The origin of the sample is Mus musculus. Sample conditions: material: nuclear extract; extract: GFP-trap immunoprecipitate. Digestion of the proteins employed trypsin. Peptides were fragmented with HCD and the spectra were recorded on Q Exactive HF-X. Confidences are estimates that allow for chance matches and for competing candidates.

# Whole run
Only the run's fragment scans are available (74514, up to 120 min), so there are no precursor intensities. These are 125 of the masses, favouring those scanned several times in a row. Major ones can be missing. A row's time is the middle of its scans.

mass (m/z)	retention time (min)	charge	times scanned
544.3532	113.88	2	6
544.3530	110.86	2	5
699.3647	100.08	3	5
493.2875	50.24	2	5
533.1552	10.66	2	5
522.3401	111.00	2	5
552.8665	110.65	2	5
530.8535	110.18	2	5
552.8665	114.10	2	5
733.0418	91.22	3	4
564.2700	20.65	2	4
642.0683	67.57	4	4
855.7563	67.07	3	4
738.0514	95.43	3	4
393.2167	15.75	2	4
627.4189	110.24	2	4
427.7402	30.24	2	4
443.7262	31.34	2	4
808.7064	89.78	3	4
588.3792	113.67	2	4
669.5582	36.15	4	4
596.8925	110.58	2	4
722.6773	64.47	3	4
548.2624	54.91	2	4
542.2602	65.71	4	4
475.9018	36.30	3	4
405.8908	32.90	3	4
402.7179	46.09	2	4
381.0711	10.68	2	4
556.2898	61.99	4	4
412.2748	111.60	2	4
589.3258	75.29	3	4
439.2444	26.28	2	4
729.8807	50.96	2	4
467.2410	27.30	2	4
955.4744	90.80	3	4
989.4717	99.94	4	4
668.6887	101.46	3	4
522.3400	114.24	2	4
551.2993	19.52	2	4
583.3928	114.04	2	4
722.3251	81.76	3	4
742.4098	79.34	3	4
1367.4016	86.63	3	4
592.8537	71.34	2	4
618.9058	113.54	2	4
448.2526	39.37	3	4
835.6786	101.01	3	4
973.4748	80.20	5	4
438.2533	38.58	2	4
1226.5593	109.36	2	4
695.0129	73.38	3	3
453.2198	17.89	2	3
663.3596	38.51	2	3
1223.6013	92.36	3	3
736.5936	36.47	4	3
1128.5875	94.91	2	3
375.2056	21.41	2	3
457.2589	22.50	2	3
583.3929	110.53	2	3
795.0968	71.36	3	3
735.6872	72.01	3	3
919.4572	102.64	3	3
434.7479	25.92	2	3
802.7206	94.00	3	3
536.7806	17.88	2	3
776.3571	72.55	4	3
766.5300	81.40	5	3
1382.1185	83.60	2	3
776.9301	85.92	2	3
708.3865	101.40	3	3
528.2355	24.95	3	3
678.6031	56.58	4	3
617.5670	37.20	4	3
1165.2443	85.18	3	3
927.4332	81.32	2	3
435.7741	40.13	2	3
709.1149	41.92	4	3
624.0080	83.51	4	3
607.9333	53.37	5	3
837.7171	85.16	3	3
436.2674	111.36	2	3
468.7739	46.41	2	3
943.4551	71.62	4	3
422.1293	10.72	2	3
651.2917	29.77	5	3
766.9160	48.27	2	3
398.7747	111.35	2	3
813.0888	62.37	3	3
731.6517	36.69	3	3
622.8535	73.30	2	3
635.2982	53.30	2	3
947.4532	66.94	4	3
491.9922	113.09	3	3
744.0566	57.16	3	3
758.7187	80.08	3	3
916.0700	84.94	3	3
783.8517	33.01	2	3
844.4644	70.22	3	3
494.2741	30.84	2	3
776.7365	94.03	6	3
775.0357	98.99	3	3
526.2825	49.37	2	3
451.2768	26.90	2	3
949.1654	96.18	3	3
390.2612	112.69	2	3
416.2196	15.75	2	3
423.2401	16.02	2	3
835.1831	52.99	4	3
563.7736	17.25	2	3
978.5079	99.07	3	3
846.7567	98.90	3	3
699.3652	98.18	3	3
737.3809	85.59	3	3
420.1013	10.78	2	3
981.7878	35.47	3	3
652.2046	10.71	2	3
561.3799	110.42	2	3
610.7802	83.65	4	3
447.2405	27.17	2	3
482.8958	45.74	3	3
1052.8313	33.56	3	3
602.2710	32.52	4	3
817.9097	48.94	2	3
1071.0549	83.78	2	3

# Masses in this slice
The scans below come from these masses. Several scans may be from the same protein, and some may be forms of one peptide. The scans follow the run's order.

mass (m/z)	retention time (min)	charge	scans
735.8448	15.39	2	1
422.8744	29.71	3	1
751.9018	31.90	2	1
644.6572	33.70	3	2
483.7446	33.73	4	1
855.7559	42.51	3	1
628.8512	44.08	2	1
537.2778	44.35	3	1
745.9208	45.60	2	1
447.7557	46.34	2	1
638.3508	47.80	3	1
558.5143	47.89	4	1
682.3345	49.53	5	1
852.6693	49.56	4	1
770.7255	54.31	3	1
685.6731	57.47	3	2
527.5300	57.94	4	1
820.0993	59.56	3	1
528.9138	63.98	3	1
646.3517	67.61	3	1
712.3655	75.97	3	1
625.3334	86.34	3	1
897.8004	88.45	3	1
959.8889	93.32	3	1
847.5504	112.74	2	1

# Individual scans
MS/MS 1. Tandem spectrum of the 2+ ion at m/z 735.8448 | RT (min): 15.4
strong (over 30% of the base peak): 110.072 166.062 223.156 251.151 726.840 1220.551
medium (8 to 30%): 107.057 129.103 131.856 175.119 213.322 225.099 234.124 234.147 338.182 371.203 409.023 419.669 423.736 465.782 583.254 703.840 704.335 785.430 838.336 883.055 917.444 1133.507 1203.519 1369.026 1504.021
Ranked matches:
1. LHSSEASHNHHSK 0.90
From: Cyclin-T2 (Ccnt2, Q7TQK0)
Identified fragments:
110.072	H immonium
129.103	y1-18
223.156	a2
225.099	internal HS
234.147	y2
251.151	b2
338.182	b3
371.203	y3
726.840	precursor-18^2+
917.444	y8
1133.507	y10
1203.519	y11-17
1220.551	y11

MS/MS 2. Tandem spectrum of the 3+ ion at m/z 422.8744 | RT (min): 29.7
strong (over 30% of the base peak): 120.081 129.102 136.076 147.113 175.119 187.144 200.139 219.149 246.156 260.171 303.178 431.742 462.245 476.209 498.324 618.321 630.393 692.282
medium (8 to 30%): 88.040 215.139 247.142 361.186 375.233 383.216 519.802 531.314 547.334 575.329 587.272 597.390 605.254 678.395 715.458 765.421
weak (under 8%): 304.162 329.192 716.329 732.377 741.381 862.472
Ranked matches:
1. ATVRFSEDADR 0.90
From: Rab3 GTPase-activating protein non-catalytic subunit (Rab3gap2, Q8BMG7)
Identified fragments:
88.040	D immonium
120.081	F immonium
175.119	y1
361.186	y3
476.209	y4
547.334	a5
575.329	b5
605.254	y5
692.282	y6

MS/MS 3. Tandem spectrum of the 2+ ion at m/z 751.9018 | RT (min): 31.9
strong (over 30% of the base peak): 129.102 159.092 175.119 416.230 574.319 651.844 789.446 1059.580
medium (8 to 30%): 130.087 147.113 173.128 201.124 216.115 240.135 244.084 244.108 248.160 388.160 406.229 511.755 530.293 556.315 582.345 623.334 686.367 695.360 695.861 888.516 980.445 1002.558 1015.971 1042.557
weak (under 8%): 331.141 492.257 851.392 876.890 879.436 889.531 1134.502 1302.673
Ranked matches:
1. LSGWGNVSKPAGTTK 0.99
From: GRB10-interacting GYF protein 2 (Gigyf2, Q6Y7W8)
Identified fragments:
129.102	y1-18
130.087	y1-17
147.113	y1
159.092	W immonium
173.128	a2
201.124	b2
216.115	internal GW-28
240.135	b3-18
244.108	internal GW
248.160	y2
331.141	internal SGW
388.160	internal SGWG
406.229	y4
530.293	y11^2+
574.319	y6
623.334	y12^2+
651.844	y13^2+
695.360	y14^2+
695.861	y14^2+ isotope
789.446	y8
888.516	y9
1002.558	y10
1042.557	y11-17
1059.580	y11
1302.673	y13

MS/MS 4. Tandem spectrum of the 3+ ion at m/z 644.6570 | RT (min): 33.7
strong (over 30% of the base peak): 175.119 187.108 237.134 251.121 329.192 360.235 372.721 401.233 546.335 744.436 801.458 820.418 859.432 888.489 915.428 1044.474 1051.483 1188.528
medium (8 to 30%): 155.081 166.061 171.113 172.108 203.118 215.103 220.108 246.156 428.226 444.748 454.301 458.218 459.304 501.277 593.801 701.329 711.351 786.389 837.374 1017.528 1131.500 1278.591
Ranked matches:
1. DVGRPNFEESGPTSVGRK 0.99
From: GRB10-interacting GYF protein 2 (Gigyf2, Q6Y7W8)
Identified fragments:
155.081	internal GP
172.108	y3-17^2+
187.108	a2
215.103	b2
360.235	y3
372.721	y7^2+
401.233	y8^2+
428.226	b4
444.748	y9^2+
458.218	b8^2+
459.304	y4
546.335	y5
744.436	y7
786.389	b7
801.458	y8
859.432	y16^2+
888.489	y9
915.428	b8
1017.528	y10
1044.474	b9
1131.500	b10
1188.528	b11

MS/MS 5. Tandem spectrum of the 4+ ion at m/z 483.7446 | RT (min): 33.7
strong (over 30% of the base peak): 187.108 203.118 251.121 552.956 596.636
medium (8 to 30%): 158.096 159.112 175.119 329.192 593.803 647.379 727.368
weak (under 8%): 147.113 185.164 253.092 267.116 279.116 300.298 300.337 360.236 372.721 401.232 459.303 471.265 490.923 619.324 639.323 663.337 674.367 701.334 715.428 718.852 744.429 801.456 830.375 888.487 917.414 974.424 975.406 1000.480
The same neutral mass as scan 4, in a different charge state and at about the same time. Recurring here: scan 4's y3, y4, y7, y7^2+, y8, y8^2+ and y9.
Ranked matches:
1. DVGRPNFEESGPTSVGRK 0.90
From: GRB10-interacting GYF protein 2 (Gigyf2, Q6Y7W8)
Identified fragments:
147.113	y1
187.108	a2
360.236	y3
372.721	y7^2+
401.232	y8^2+
459.303	y4
639.323	b6
647.379	y6
744.429	y7
801.456	y8
888.487	y9

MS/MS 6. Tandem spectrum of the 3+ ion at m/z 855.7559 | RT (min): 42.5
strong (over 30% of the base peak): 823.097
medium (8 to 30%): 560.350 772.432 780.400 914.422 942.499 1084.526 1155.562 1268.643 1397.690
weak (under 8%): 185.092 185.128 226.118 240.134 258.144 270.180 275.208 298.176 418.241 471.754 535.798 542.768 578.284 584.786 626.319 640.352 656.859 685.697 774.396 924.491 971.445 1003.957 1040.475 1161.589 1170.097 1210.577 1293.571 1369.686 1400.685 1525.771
Ranked matches: none found

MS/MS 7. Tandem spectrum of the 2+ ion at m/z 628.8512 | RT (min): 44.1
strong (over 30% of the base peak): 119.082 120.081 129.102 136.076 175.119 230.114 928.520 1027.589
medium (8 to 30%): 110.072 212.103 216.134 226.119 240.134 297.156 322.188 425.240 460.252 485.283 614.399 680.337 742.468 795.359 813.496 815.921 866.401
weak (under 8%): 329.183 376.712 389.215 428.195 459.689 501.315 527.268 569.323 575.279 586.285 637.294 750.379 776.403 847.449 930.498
Ranked matches:
1. TQVDAQLQVVR 0.99
From: E3 ubiquitin-protein ligase BRE1A (Rnf20, Q5DTM8)
Identified fragments:
175.119	y1
212.103	b2-18
230.114	b2
329.183	b3
501.315	y4
569.323	y10-18^2+
614.399	y5
813.496	y7
928.520	y8
1027.589	y9

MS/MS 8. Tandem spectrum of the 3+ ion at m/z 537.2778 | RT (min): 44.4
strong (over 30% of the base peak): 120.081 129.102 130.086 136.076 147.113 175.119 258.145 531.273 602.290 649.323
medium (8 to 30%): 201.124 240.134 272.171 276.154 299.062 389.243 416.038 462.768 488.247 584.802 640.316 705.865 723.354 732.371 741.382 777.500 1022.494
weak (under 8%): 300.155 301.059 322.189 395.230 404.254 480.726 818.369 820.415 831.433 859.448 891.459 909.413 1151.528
Ranked matches:
1. QAIEDELREHIEK 0.99
From: E3 ubiquitin-protein ligase BRE1A (Rnf20, Q5DTM8)
Identified fragments:
129.102	y1-18
130.086	y1-17
147.113	y1
258.145	y2-18
276.154	y2
389.243	y3
462.768	y7^2+
531.273	precursor-18^3+
584.802	y9^2+
602.290	b10-18^2+
640.316	y10-18^2+
649.323	y10^2+
705.865	y11^2+
723.354	b12-18^2+
741.382	y12^2+

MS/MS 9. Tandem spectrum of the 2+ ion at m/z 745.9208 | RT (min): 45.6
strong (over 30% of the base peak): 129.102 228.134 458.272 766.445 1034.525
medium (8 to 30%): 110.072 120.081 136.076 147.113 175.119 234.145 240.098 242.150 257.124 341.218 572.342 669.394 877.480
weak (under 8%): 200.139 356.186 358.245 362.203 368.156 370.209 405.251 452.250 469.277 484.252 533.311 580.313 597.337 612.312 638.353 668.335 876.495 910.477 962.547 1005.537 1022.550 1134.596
Ranked matches:
1. INLQQQPPPLQSK 0.99
From: TOX high mobility group box family member 4 (Tox4, Q8BU11)
Identified fragments:
129.102	y1-18
147.113	y1
200.139	a2
228.134	b2
234.145	y2
242.150	internal LQ
257.124	internal QQ
341.218	b3
362.203	y3
370.209	internal LQQ
405.251	internal PPPL
452.250	b4-17
469.277	b4
484.252	internal NLQQ
533.311	internal PPPLQ
572.342	y5
580.313	b5-17
597.337	b5
669.394	y6
766.445	y7
876.495	y8-18
877.480	y8-17
1005.537	y9-17

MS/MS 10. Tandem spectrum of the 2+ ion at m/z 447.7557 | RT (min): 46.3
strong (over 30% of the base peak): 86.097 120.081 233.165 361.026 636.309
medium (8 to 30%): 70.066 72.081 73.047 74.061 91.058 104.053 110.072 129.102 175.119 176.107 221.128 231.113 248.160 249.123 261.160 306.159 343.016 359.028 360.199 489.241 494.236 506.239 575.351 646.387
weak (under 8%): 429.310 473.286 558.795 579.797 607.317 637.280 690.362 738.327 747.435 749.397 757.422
Ranked matches:
1. FTASSILR 0.99
From: PR domain zinc finger protein 14 (Prdm14, E9Q3T6)
Identified fragments:
74.061	T immonium
86.097	L/I immonium
120.081	F immonium
175.119	y1
221.128	a2
231.113	b2-18
249.123	b2
575.351	y5
646.387	y6
747.435	y7
Likely also present: FLFEGQR (2+, m/z 448.73): b2 261.160, y3 360.199, y4 489.241, y5 636.309, y6 749.397

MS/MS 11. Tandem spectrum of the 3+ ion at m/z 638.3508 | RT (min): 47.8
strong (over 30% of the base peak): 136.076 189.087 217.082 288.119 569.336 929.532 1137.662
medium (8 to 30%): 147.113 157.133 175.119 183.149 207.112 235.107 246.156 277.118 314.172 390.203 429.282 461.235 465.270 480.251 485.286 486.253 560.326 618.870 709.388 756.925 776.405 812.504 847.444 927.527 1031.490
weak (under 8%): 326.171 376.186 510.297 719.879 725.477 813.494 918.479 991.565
Ranked matches:
1. SEALEFVPIDSPKAPGKK 0.99
From: Lysine-rich nucleolar protein 1 (Knop1, Q9Z2Q2)
Identified fragments:
147.113	y1
189.087	a2
217.082	b2
277.118	internal EF
288.119	b3
314.172	internal EAL
326.171	internal PID
376.186	internal EFV
390.203	internal LEF
429.282	y4
560.326	y11-18^2+
569.336	y11^2+
618.870	y12^2+
756.925	y14^2+
812.504	y8
927.527	y9
1137.662	y11

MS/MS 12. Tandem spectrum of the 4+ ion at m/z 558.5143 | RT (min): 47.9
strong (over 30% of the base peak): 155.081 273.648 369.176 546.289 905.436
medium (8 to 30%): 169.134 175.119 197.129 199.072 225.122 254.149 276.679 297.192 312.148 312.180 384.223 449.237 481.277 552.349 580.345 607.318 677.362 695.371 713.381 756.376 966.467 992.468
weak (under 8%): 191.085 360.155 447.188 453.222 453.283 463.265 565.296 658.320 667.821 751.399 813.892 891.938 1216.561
Ranked matches:
1. KVSEGCLTSSQDGVENDGLHR 0.45
From: Pseudouridylate synthase 7 homolog (Pus7, Q91VU7), if the peptide is right
Identified fragments:
175.119	y1
297.192	b3-18
312.180	y2
453.222	b9^2+
905.436	b9
992.468	b10
Likely also present: ESIPAKSPVPGVDPVVSHSPFDPHHR (5+, m/z 558.49): y3 449.237, y4 546.289, b7 713.381, y10 1216.561

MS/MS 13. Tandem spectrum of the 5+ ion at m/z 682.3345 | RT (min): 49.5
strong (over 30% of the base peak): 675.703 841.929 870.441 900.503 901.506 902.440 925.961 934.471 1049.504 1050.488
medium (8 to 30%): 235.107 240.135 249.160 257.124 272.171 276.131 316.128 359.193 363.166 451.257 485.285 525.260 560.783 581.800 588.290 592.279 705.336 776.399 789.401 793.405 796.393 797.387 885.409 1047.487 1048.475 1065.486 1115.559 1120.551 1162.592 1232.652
Ranked matches:
1. QEATLSGSQYISFQQGPSMALHSGLHHRPDK 0.90
From: Cyclin-T2 (Ccnt2, Q7TQK0)
Identified fragments:
235.107	internal SF
257.124	internal QQ
359.193	y3
363.166	internal SFQ
793.405	y14^2+
841.929	y15^2+
870.441	y16^2+
925.961	y17-17^2+
934.471	y17^2+
1049.504	b29^3+
1065.486	b10
1115.559	y20^2+

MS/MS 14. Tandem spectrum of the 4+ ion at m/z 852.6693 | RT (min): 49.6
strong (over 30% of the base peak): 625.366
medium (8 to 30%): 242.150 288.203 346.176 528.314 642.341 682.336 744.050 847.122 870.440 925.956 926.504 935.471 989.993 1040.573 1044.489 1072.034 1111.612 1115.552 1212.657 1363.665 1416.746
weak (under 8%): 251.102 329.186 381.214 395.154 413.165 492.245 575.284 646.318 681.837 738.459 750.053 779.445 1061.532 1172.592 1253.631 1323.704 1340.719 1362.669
Ranked matches:
1. QEATLSGSQYISFQQGPSMALHSGLHHRPDK 0.60
From: Cyclin-T2 (Ccnt2, Q7TQK0), if the peptide is right
Identified fragments:
413.165	b4-17
744.050	y20^3+
870.440	y16^2+
925.956	y17-17^2+
989.993	y18-17^2+
1072.034	y19^2+
1115.552	y20^2+
1253.631	y22^2+
Likely also present: YSLQTANTSLPPGQVK (2+, m/z 852.45): b2 251.102, b4 492.245, y5 528.314, y6 625.366, y10 1040.573, y11 1111.612, y12 1212.657, y13 1340.719

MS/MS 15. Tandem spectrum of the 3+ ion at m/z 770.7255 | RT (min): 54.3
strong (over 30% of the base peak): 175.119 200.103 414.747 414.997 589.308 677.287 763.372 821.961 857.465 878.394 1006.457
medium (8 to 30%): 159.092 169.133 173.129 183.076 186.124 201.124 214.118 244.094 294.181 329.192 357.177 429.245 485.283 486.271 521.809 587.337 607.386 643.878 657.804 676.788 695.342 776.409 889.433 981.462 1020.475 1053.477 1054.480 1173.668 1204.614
Ranked matches:
1. SLQGRPAFPSYVQDSSPYPGR via the M+1 peak 0.90
From: Retinoic acid-induced protein 1 (Rai1, Q61818)
Identified fragments:
173.129	a2
175.119	y1
201.124	b2
329.192	y3
589.308	y5
763.372	y7
857.465	b8
878.394	y8
1006.457	y9
1204.614	b11

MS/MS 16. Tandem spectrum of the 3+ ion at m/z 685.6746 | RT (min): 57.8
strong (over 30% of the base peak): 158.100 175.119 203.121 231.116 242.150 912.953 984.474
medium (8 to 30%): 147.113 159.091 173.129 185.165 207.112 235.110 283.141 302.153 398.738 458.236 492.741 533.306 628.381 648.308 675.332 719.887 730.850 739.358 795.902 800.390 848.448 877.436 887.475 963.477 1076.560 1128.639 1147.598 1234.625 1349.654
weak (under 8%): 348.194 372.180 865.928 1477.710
Ranked matches:
1. MVAYLQDSALDDERLTSK 0.99
From: GRB10-interacting GYF protein 2 (Gigyf2, Q6Y7W8)
Identified fragments:
147.113	y1
203.121	a2
207.112	internal AY-28
231.116	b2
235.110	internal AY
242.150	internal LQ
302.153	b3
348.194	internal AYL
675.332	y12^2+
730.850	y13-17^2+
739.358	y13^2+
795.902	y14^2+
848.448	y7
877.436	y15^2+
912.953	y16^2+
963.477	y8
1076.560	y9
1147.598	y10
1234.625	y11
1349.654	y12
1477.710	y13

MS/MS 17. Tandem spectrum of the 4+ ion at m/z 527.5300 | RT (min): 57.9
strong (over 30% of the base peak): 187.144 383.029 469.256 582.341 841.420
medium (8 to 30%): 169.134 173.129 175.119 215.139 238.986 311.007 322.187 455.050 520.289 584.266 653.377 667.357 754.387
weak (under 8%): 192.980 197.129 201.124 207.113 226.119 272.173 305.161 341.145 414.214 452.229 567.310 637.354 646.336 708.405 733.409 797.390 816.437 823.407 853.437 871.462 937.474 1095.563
Ranked matches:
1. KDPNEPQKPVSAYALFFR 0.99
From: TOX high mobility group box family member 4 (Tox4, Q8BU11) (or a close relative)
Identified fragments:
175.119	y1
226.119	b2-18
305.161	y2-17
322.187	y2
341.145	internal PNE
452.229	y3-17
469.256	y3
582.341	y4
584.266	b5
646.336	b12^2+
653.377	y5
754.387	b14-18^2+
816.437	y6
937.474	b8

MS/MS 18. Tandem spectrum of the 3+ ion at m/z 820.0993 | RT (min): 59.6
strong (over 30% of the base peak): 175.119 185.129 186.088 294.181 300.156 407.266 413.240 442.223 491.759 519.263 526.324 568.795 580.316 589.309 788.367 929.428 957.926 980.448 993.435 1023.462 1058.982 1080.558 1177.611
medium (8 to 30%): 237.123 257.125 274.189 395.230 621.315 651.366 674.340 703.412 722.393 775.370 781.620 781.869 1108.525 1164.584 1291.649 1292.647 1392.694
Ranked matches:
1. AIGQAPSNLTITNPPNFAAPQAHK 0.90
From: Nuclear receptor coactivator 6 (Ncoa6, Q9JL19)
Identified fragments:
185.129	b2
257.125	internal GQA
580.316	y5
589.309	y11^2+
651.366	y6
722.393	y7
1080.558	y10
1177.611	y11
1291.649	y12
1292.647	y12 isotope
1392.694	y13

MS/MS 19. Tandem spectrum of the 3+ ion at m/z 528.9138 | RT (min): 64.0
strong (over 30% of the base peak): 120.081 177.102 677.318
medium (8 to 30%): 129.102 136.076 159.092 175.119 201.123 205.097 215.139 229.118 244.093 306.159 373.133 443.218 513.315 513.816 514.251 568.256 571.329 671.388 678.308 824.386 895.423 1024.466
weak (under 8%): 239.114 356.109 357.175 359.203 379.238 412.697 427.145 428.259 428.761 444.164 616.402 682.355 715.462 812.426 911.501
Ranked matches:
1. GFLDQEAFYAHMR 0.99
From: PR domain zinc finger protein 14 (Prdm14, E9Q3T6)
Identified fragments:
120.081	F immonium
136.076	Y immonium
175.119	y1
177.102	a2
201.123	internal LD-28
205.097	b2
229.118	internal LD
244.093	internal DQ
306.159	y2
357.175	internal LDQ
373.133	internal DQE
412.697	y6^2+
443.218	y3
514.251	y4
568.256	y9-17^2+
677.318	y5
824.386	y6
895.423	y7
1024.466	y8

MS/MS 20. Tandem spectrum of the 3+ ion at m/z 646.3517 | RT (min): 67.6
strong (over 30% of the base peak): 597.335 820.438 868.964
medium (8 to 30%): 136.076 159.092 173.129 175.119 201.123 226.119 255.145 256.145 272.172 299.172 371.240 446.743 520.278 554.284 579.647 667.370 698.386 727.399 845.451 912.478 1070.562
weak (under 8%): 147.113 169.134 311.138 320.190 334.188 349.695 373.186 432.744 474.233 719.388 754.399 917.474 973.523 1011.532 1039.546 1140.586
Ranked matches:
1. LSPWNRIPQFTPEVPR 0.99
From: PR domain zinc finger protein 14 (Prdm14, E9Q3T6)
Identified fragments:
159.092	W immonium
173.129	a2
175.119	y1
201.123	b2
226.119	internal PQ
255.145	y2-17
272.172	y2
299.172	y5^2+
349.695	y6^2+
371.240	y3
373.186	internal PQF
474.233	internal PQFT
554.284	internal PWNR
579.647	y14^3+
597.335	y5
667.370	internal PWNRI
698.386	y6
719.388	b12^2+
727.399	y12^2+
754.399	b6
820.438	y13^2+
845.451	y7
868.964	y14^2+
912.478	y15^2+
1070.562	y9

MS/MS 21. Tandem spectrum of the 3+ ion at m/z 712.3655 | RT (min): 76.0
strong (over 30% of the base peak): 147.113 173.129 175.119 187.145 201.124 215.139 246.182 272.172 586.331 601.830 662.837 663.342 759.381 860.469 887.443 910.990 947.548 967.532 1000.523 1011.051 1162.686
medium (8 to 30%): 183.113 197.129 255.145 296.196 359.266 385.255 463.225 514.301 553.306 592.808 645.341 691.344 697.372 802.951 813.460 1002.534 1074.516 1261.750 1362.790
Ranked matches:
1. LTLASQTSTTMLQNMELPR 0.99
From: Nuclear receptor coactivator 6 (Ncoa6, Q9JL19)
Identified fragments:
175.119	y1
187.145	a2
197.129	b2-18
215.139	b2
255.145	y2-17
272.172	y2
385.255	y3
514.301	y4
645.341	y5
759.381	y6
887.443	y7
1000.523	y8

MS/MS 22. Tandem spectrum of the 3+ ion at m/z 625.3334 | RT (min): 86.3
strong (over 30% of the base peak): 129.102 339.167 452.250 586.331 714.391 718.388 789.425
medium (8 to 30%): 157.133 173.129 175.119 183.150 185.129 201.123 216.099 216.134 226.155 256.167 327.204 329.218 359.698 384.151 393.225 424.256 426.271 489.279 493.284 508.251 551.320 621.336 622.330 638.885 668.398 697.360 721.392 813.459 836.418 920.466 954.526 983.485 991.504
Ranked matches:
1. LAAAVLESQAMAPLDAFR 0.99
From: PR domain zinc finger protein 14 (Prdm14, E9Q3T6)
Identified fragments:
157.133	a2
175.119	y1
185.129	b2
216.099	internal SQ
256.167	b3
327.204	b4
359.698	y6^2+
393.225	y3
426.271	b5
508.251	y4
621.336	y5
668.398	b7
718.388	y6
789.425	y7
920.466	y8
954.526	b10
991.504	y9

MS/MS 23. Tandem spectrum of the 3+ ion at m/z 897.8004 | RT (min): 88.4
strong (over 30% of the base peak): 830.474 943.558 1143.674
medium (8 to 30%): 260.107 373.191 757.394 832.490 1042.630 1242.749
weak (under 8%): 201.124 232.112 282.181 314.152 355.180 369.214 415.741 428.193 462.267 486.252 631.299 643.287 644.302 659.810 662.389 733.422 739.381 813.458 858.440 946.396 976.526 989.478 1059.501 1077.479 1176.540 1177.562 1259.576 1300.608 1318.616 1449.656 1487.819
Ranked matches:
1. QMLPSSITMSQGGMVTVIPATVVTSR 0.99
From: TOX high mobility group box family member 4 (Tox4, Q8BU11)
Identified fragments:
201.124	internal SI
232.112	a2
260.107	b2
282.181	internal IPA
355.180	b3-18
369.214	internal PATV
373.191	b3
415.741	y8^2+
462.267	y4
644.302	b6
662.389	y6
733.422	y7
739.381	b7-18
757.394	b7
830.474	y8
858.440	b8
943.558	y9
989.478	b9
1042.630	y10
1143.674	y11
1242.749	y12
1300.608	b13-18
1318.616	b13
1449.656	b14
1487.819	y15

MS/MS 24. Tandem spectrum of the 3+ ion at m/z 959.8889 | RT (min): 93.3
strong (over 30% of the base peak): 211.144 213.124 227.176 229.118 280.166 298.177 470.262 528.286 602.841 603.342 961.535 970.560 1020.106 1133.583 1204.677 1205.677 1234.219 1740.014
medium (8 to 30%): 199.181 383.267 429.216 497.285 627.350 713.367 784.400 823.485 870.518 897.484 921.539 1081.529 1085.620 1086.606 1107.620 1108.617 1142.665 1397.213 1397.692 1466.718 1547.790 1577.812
Ranked matches:
1. LSPLPSLMVVTPLAQIKQPMTLGTITK 0.90
From: BCAS3 microtubule associated cell migration factor (Bcas3, Q8CCN5)
Identified fragments:
280.166	b3-18
298.177	b3
429.216	internal PSLM
528.286	internal PSLMV
627.350	internal PSLMVV
870.518	y16^2+
961.535	y9
970.560	y18^2+
1020.106	y19^2+
1085.620	y20^2+
1234.219	y23^2+
1740.014	y16

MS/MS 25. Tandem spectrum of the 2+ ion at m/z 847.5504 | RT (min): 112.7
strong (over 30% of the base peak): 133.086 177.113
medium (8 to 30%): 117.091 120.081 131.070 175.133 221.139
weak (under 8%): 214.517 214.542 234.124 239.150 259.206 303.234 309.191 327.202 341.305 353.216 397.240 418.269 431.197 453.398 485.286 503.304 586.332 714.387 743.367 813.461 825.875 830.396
Ranked matches: no confident match

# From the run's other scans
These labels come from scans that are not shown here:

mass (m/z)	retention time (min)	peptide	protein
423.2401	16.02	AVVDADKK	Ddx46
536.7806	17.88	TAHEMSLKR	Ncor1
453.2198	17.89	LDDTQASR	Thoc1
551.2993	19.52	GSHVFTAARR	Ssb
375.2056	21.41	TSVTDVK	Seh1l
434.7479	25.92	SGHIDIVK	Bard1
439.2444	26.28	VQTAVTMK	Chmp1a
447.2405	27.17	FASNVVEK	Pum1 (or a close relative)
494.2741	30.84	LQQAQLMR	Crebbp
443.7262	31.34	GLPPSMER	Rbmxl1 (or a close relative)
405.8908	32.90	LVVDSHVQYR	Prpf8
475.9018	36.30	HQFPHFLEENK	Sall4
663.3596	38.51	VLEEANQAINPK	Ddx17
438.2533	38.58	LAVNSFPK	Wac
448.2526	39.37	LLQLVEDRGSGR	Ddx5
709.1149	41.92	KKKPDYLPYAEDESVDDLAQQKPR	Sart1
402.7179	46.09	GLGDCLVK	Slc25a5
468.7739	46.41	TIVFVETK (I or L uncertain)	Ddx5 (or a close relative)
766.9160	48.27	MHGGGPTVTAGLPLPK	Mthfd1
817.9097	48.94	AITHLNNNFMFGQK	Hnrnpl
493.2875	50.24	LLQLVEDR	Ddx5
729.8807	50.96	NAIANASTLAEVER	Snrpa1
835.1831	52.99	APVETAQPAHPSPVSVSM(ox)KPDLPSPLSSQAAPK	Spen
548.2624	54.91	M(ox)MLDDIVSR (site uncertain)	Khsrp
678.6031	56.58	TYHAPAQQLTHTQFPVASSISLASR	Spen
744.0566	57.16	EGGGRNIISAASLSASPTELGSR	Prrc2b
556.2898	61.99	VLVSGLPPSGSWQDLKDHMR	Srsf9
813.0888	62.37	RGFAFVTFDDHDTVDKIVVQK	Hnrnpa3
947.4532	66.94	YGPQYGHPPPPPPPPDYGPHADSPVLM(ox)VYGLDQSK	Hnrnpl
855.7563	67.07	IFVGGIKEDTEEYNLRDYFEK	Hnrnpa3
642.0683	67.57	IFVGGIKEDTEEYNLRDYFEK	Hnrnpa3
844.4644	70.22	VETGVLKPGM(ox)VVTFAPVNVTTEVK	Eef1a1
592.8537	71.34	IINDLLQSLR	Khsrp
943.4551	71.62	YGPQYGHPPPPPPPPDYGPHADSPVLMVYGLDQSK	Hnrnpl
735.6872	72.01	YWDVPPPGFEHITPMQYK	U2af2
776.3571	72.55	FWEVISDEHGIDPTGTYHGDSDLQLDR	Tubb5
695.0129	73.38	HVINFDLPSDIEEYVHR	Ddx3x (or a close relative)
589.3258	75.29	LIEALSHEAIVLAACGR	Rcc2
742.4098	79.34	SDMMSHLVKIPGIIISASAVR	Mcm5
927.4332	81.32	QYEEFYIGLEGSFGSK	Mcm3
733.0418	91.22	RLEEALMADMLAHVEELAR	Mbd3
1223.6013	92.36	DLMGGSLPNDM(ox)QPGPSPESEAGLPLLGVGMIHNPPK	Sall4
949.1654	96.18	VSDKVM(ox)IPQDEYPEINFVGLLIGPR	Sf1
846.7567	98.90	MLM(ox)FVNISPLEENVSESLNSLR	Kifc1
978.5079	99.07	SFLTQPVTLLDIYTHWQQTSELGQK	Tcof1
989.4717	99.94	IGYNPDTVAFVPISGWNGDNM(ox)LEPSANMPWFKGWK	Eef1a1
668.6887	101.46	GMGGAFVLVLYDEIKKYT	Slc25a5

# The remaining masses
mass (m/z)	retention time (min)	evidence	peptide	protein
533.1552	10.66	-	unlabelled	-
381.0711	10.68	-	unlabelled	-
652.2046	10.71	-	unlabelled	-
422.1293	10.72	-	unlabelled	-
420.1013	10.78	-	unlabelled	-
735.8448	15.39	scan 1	LHSSEASHNHHSK	Ccnt2
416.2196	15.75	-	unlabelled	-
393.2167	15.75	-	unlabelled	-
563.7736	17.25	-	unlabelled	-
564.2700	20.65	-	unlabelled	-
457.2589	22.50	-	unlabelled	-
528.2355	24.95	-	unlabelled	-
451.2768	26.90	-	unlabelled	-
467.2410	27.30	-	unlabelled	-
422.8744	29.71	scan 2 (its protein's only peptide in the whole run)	ATVRFSEDADR	Rab3gap2 (rests on one peptide)
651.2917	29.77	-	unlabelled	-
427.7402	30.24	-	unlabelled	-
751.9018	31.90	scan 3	LSGWGNVSKPAGTTK	Gigyf2
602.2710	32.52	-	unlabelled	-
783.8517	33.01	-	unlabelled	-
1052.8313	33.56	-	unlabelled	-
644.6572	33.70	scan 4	DVGRPNFEESGPTSVGRK	Gigyf2
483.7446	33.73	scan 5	DVGRPNFEESGPTSVGRK	Gigyf2
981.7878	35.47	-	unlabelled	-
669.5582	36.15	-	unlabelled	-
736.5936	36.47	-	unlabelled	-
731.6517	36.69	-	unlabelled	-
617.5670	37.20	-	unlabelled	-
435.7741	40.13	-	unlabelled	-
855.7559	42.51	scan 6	unlabelled	-
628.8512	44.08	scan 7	TQVDAQLQVVR	Rnf20
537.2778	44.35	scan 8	QAIEDELREHIEK	Rnf20
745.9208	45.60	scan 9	INLQQQPPPLQSK	Tox4
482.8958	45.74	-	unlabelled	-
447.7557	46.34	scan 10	FTASSILR	Prdm14
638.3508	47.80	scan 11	SEALEFVPIDSPKAPGKK	Knop1
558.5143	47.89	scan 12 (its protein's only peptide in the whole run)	KVSEGCLTSSQDGVENDGLHR (only a guess)	Pus7, if the peptide is right (rests on one peptide)
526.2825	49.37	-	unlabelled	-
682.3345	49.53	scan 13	QEATLSGSQYISFQQGPSMALHSGLHHRPDK	Ccnt2
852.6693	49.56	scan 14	QEATLSGSQYISFQQGPSMALHSGLHHRPDK (uncertain)	Ccnt2, if the peptide is right
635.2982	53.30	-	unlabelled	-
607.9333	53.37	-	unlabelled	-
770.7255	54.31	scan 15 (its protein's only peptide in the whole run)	SLQGRPAFPSYVQDSSPYPGR via the M+1 peak	Rai1 (rests on one peptide)
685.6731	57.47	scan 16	MVAYLQDSALDDERLTSK	Gigyf2
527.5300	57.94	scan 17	KDPNEPQKPVSAYALFFR	Tox4 (or a close relative)
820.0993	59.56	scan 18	AIGQAPSNLTITNPPNFAAPQAHK	Ncoa6
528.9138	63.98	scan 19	GFLDQEAFYAHMR	Prdm14
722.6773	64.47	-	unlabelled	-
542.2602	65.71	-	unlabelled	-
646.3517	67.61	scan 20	LSPWNRIPQFTPEVPR	Prdm14
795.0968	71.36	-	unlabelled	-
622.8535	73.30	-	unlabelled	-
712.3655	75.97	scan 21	LTLASQTSTTMLQNMELPR	Ncoa6
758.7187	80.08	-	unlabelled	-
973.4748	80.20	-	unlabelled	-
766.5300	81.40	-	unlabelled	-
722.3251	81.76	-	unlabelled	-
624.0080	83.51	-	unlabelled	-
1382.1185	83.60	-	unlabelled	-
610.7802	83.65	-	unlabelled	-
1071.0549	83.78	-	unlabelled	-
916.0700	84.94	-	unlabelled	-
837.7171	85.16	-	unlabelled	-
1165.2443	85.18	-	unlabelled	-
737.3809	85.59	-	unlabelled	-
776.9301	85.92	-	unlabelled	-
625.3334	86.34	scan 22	LAAAVLESQAMAPLDAFR	Prdm14
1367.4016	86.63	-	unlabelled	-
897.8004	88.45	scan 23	QMLPSSITMSQGGMVTVIPATVVTSR	Tox4
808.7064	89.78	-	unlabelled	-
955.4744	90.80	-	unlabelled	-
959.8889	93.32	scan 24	LSPLPSLMVVTPLAQIKQPMTLGTITK	Bcas3
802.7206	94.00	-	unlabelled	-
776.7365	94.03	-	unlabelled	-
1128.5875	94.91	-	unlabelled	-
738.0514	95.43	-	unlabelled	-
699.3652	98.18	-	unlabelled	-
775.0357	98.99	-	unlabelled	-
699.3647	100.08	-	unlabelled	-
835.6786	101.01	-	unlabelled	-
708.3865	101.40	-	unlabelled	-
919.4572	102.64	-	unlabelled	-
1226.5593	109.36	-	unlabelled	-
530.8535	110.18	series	likely an ethoxylated polymer, in a series with steps of C2H4O	-
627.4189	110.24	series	likely an ethoxylated polymer, in a series with steps of C2H4O	-
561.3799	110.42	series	likely an ethoxylated polymer, in a series with steps of C2H4O	-
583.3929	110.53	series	likely an ethoxylated polymer, in a series with steps of C2H4O	-
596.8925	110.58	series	likely an ethoxylated polymer, in a series with steps of C2H4O	-
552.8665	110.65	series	likely an ethoxylated polymer, in a series with steps of C2H4O	-
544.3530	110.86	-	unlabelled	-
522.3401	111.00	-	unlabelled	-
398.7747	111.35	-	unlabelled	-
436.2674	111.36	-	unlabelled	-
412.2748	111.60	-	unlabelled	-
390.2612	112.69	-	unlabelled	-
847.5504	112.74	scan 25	unlabelled	-
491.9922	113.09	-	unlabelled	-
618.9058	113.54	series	likely an ethoxylated polymer, in a series with steps of C2H4O	-
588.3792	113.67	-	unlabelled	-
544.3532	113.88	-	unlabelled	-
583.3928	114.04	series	likely an ethoxylated polymer, in a series with steps of C2H4O	-
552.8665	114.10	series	likely an ethoxylated polymer, in a series with steps of C2H4O	-
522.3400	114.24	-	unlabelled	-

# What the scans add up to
- Scans 1 and 13: 2 peptides of Cyclin-T2 (Ccnt2, Q7TQK0). These scans cover residues 366-396 and 615-627 of its 723 residues. Scan 14 may belong here too.
- Scans 3, 4, 5 and 16: 3 peptides of GRB10-interacting GYF protein 2 (Gigyf2, Q6Y7W8). These scans cover residues 177-194, 499-516 and 988-1002 of its 1291 residues.
- Scans 7 and 8: 2 peptides of E3 ubiquitin-protein ligase BRE1A (Rnf20, Q5DTM8). These scans cover residues 66-78 and 791-801 of its 973 residues.
- Scans 9, 17 and 23: 3 peptides of TOX high mobility group box family member 4 (Tox4, Q8BU11). These scans cover residues 218-235, 373-398 and 480-492 of its 619 residues. 1 of the peptides could also come from a close relative.
- Scans 10, 19, 20 and 22: 4 peptides of PR domain zinc finger protein 14 (Prdm14, E9Q3T6). These scans cover residues 54-71, 96-111, 488-495 and 544-556 of its 561 residues.
- Scans 18 and 21: 2 peptides of Nuclear receptor coactivator 6 (Ncoa6, Q9JL19). These scans cover residues 1285-1308 and 1358-1376 of its 2067 residues.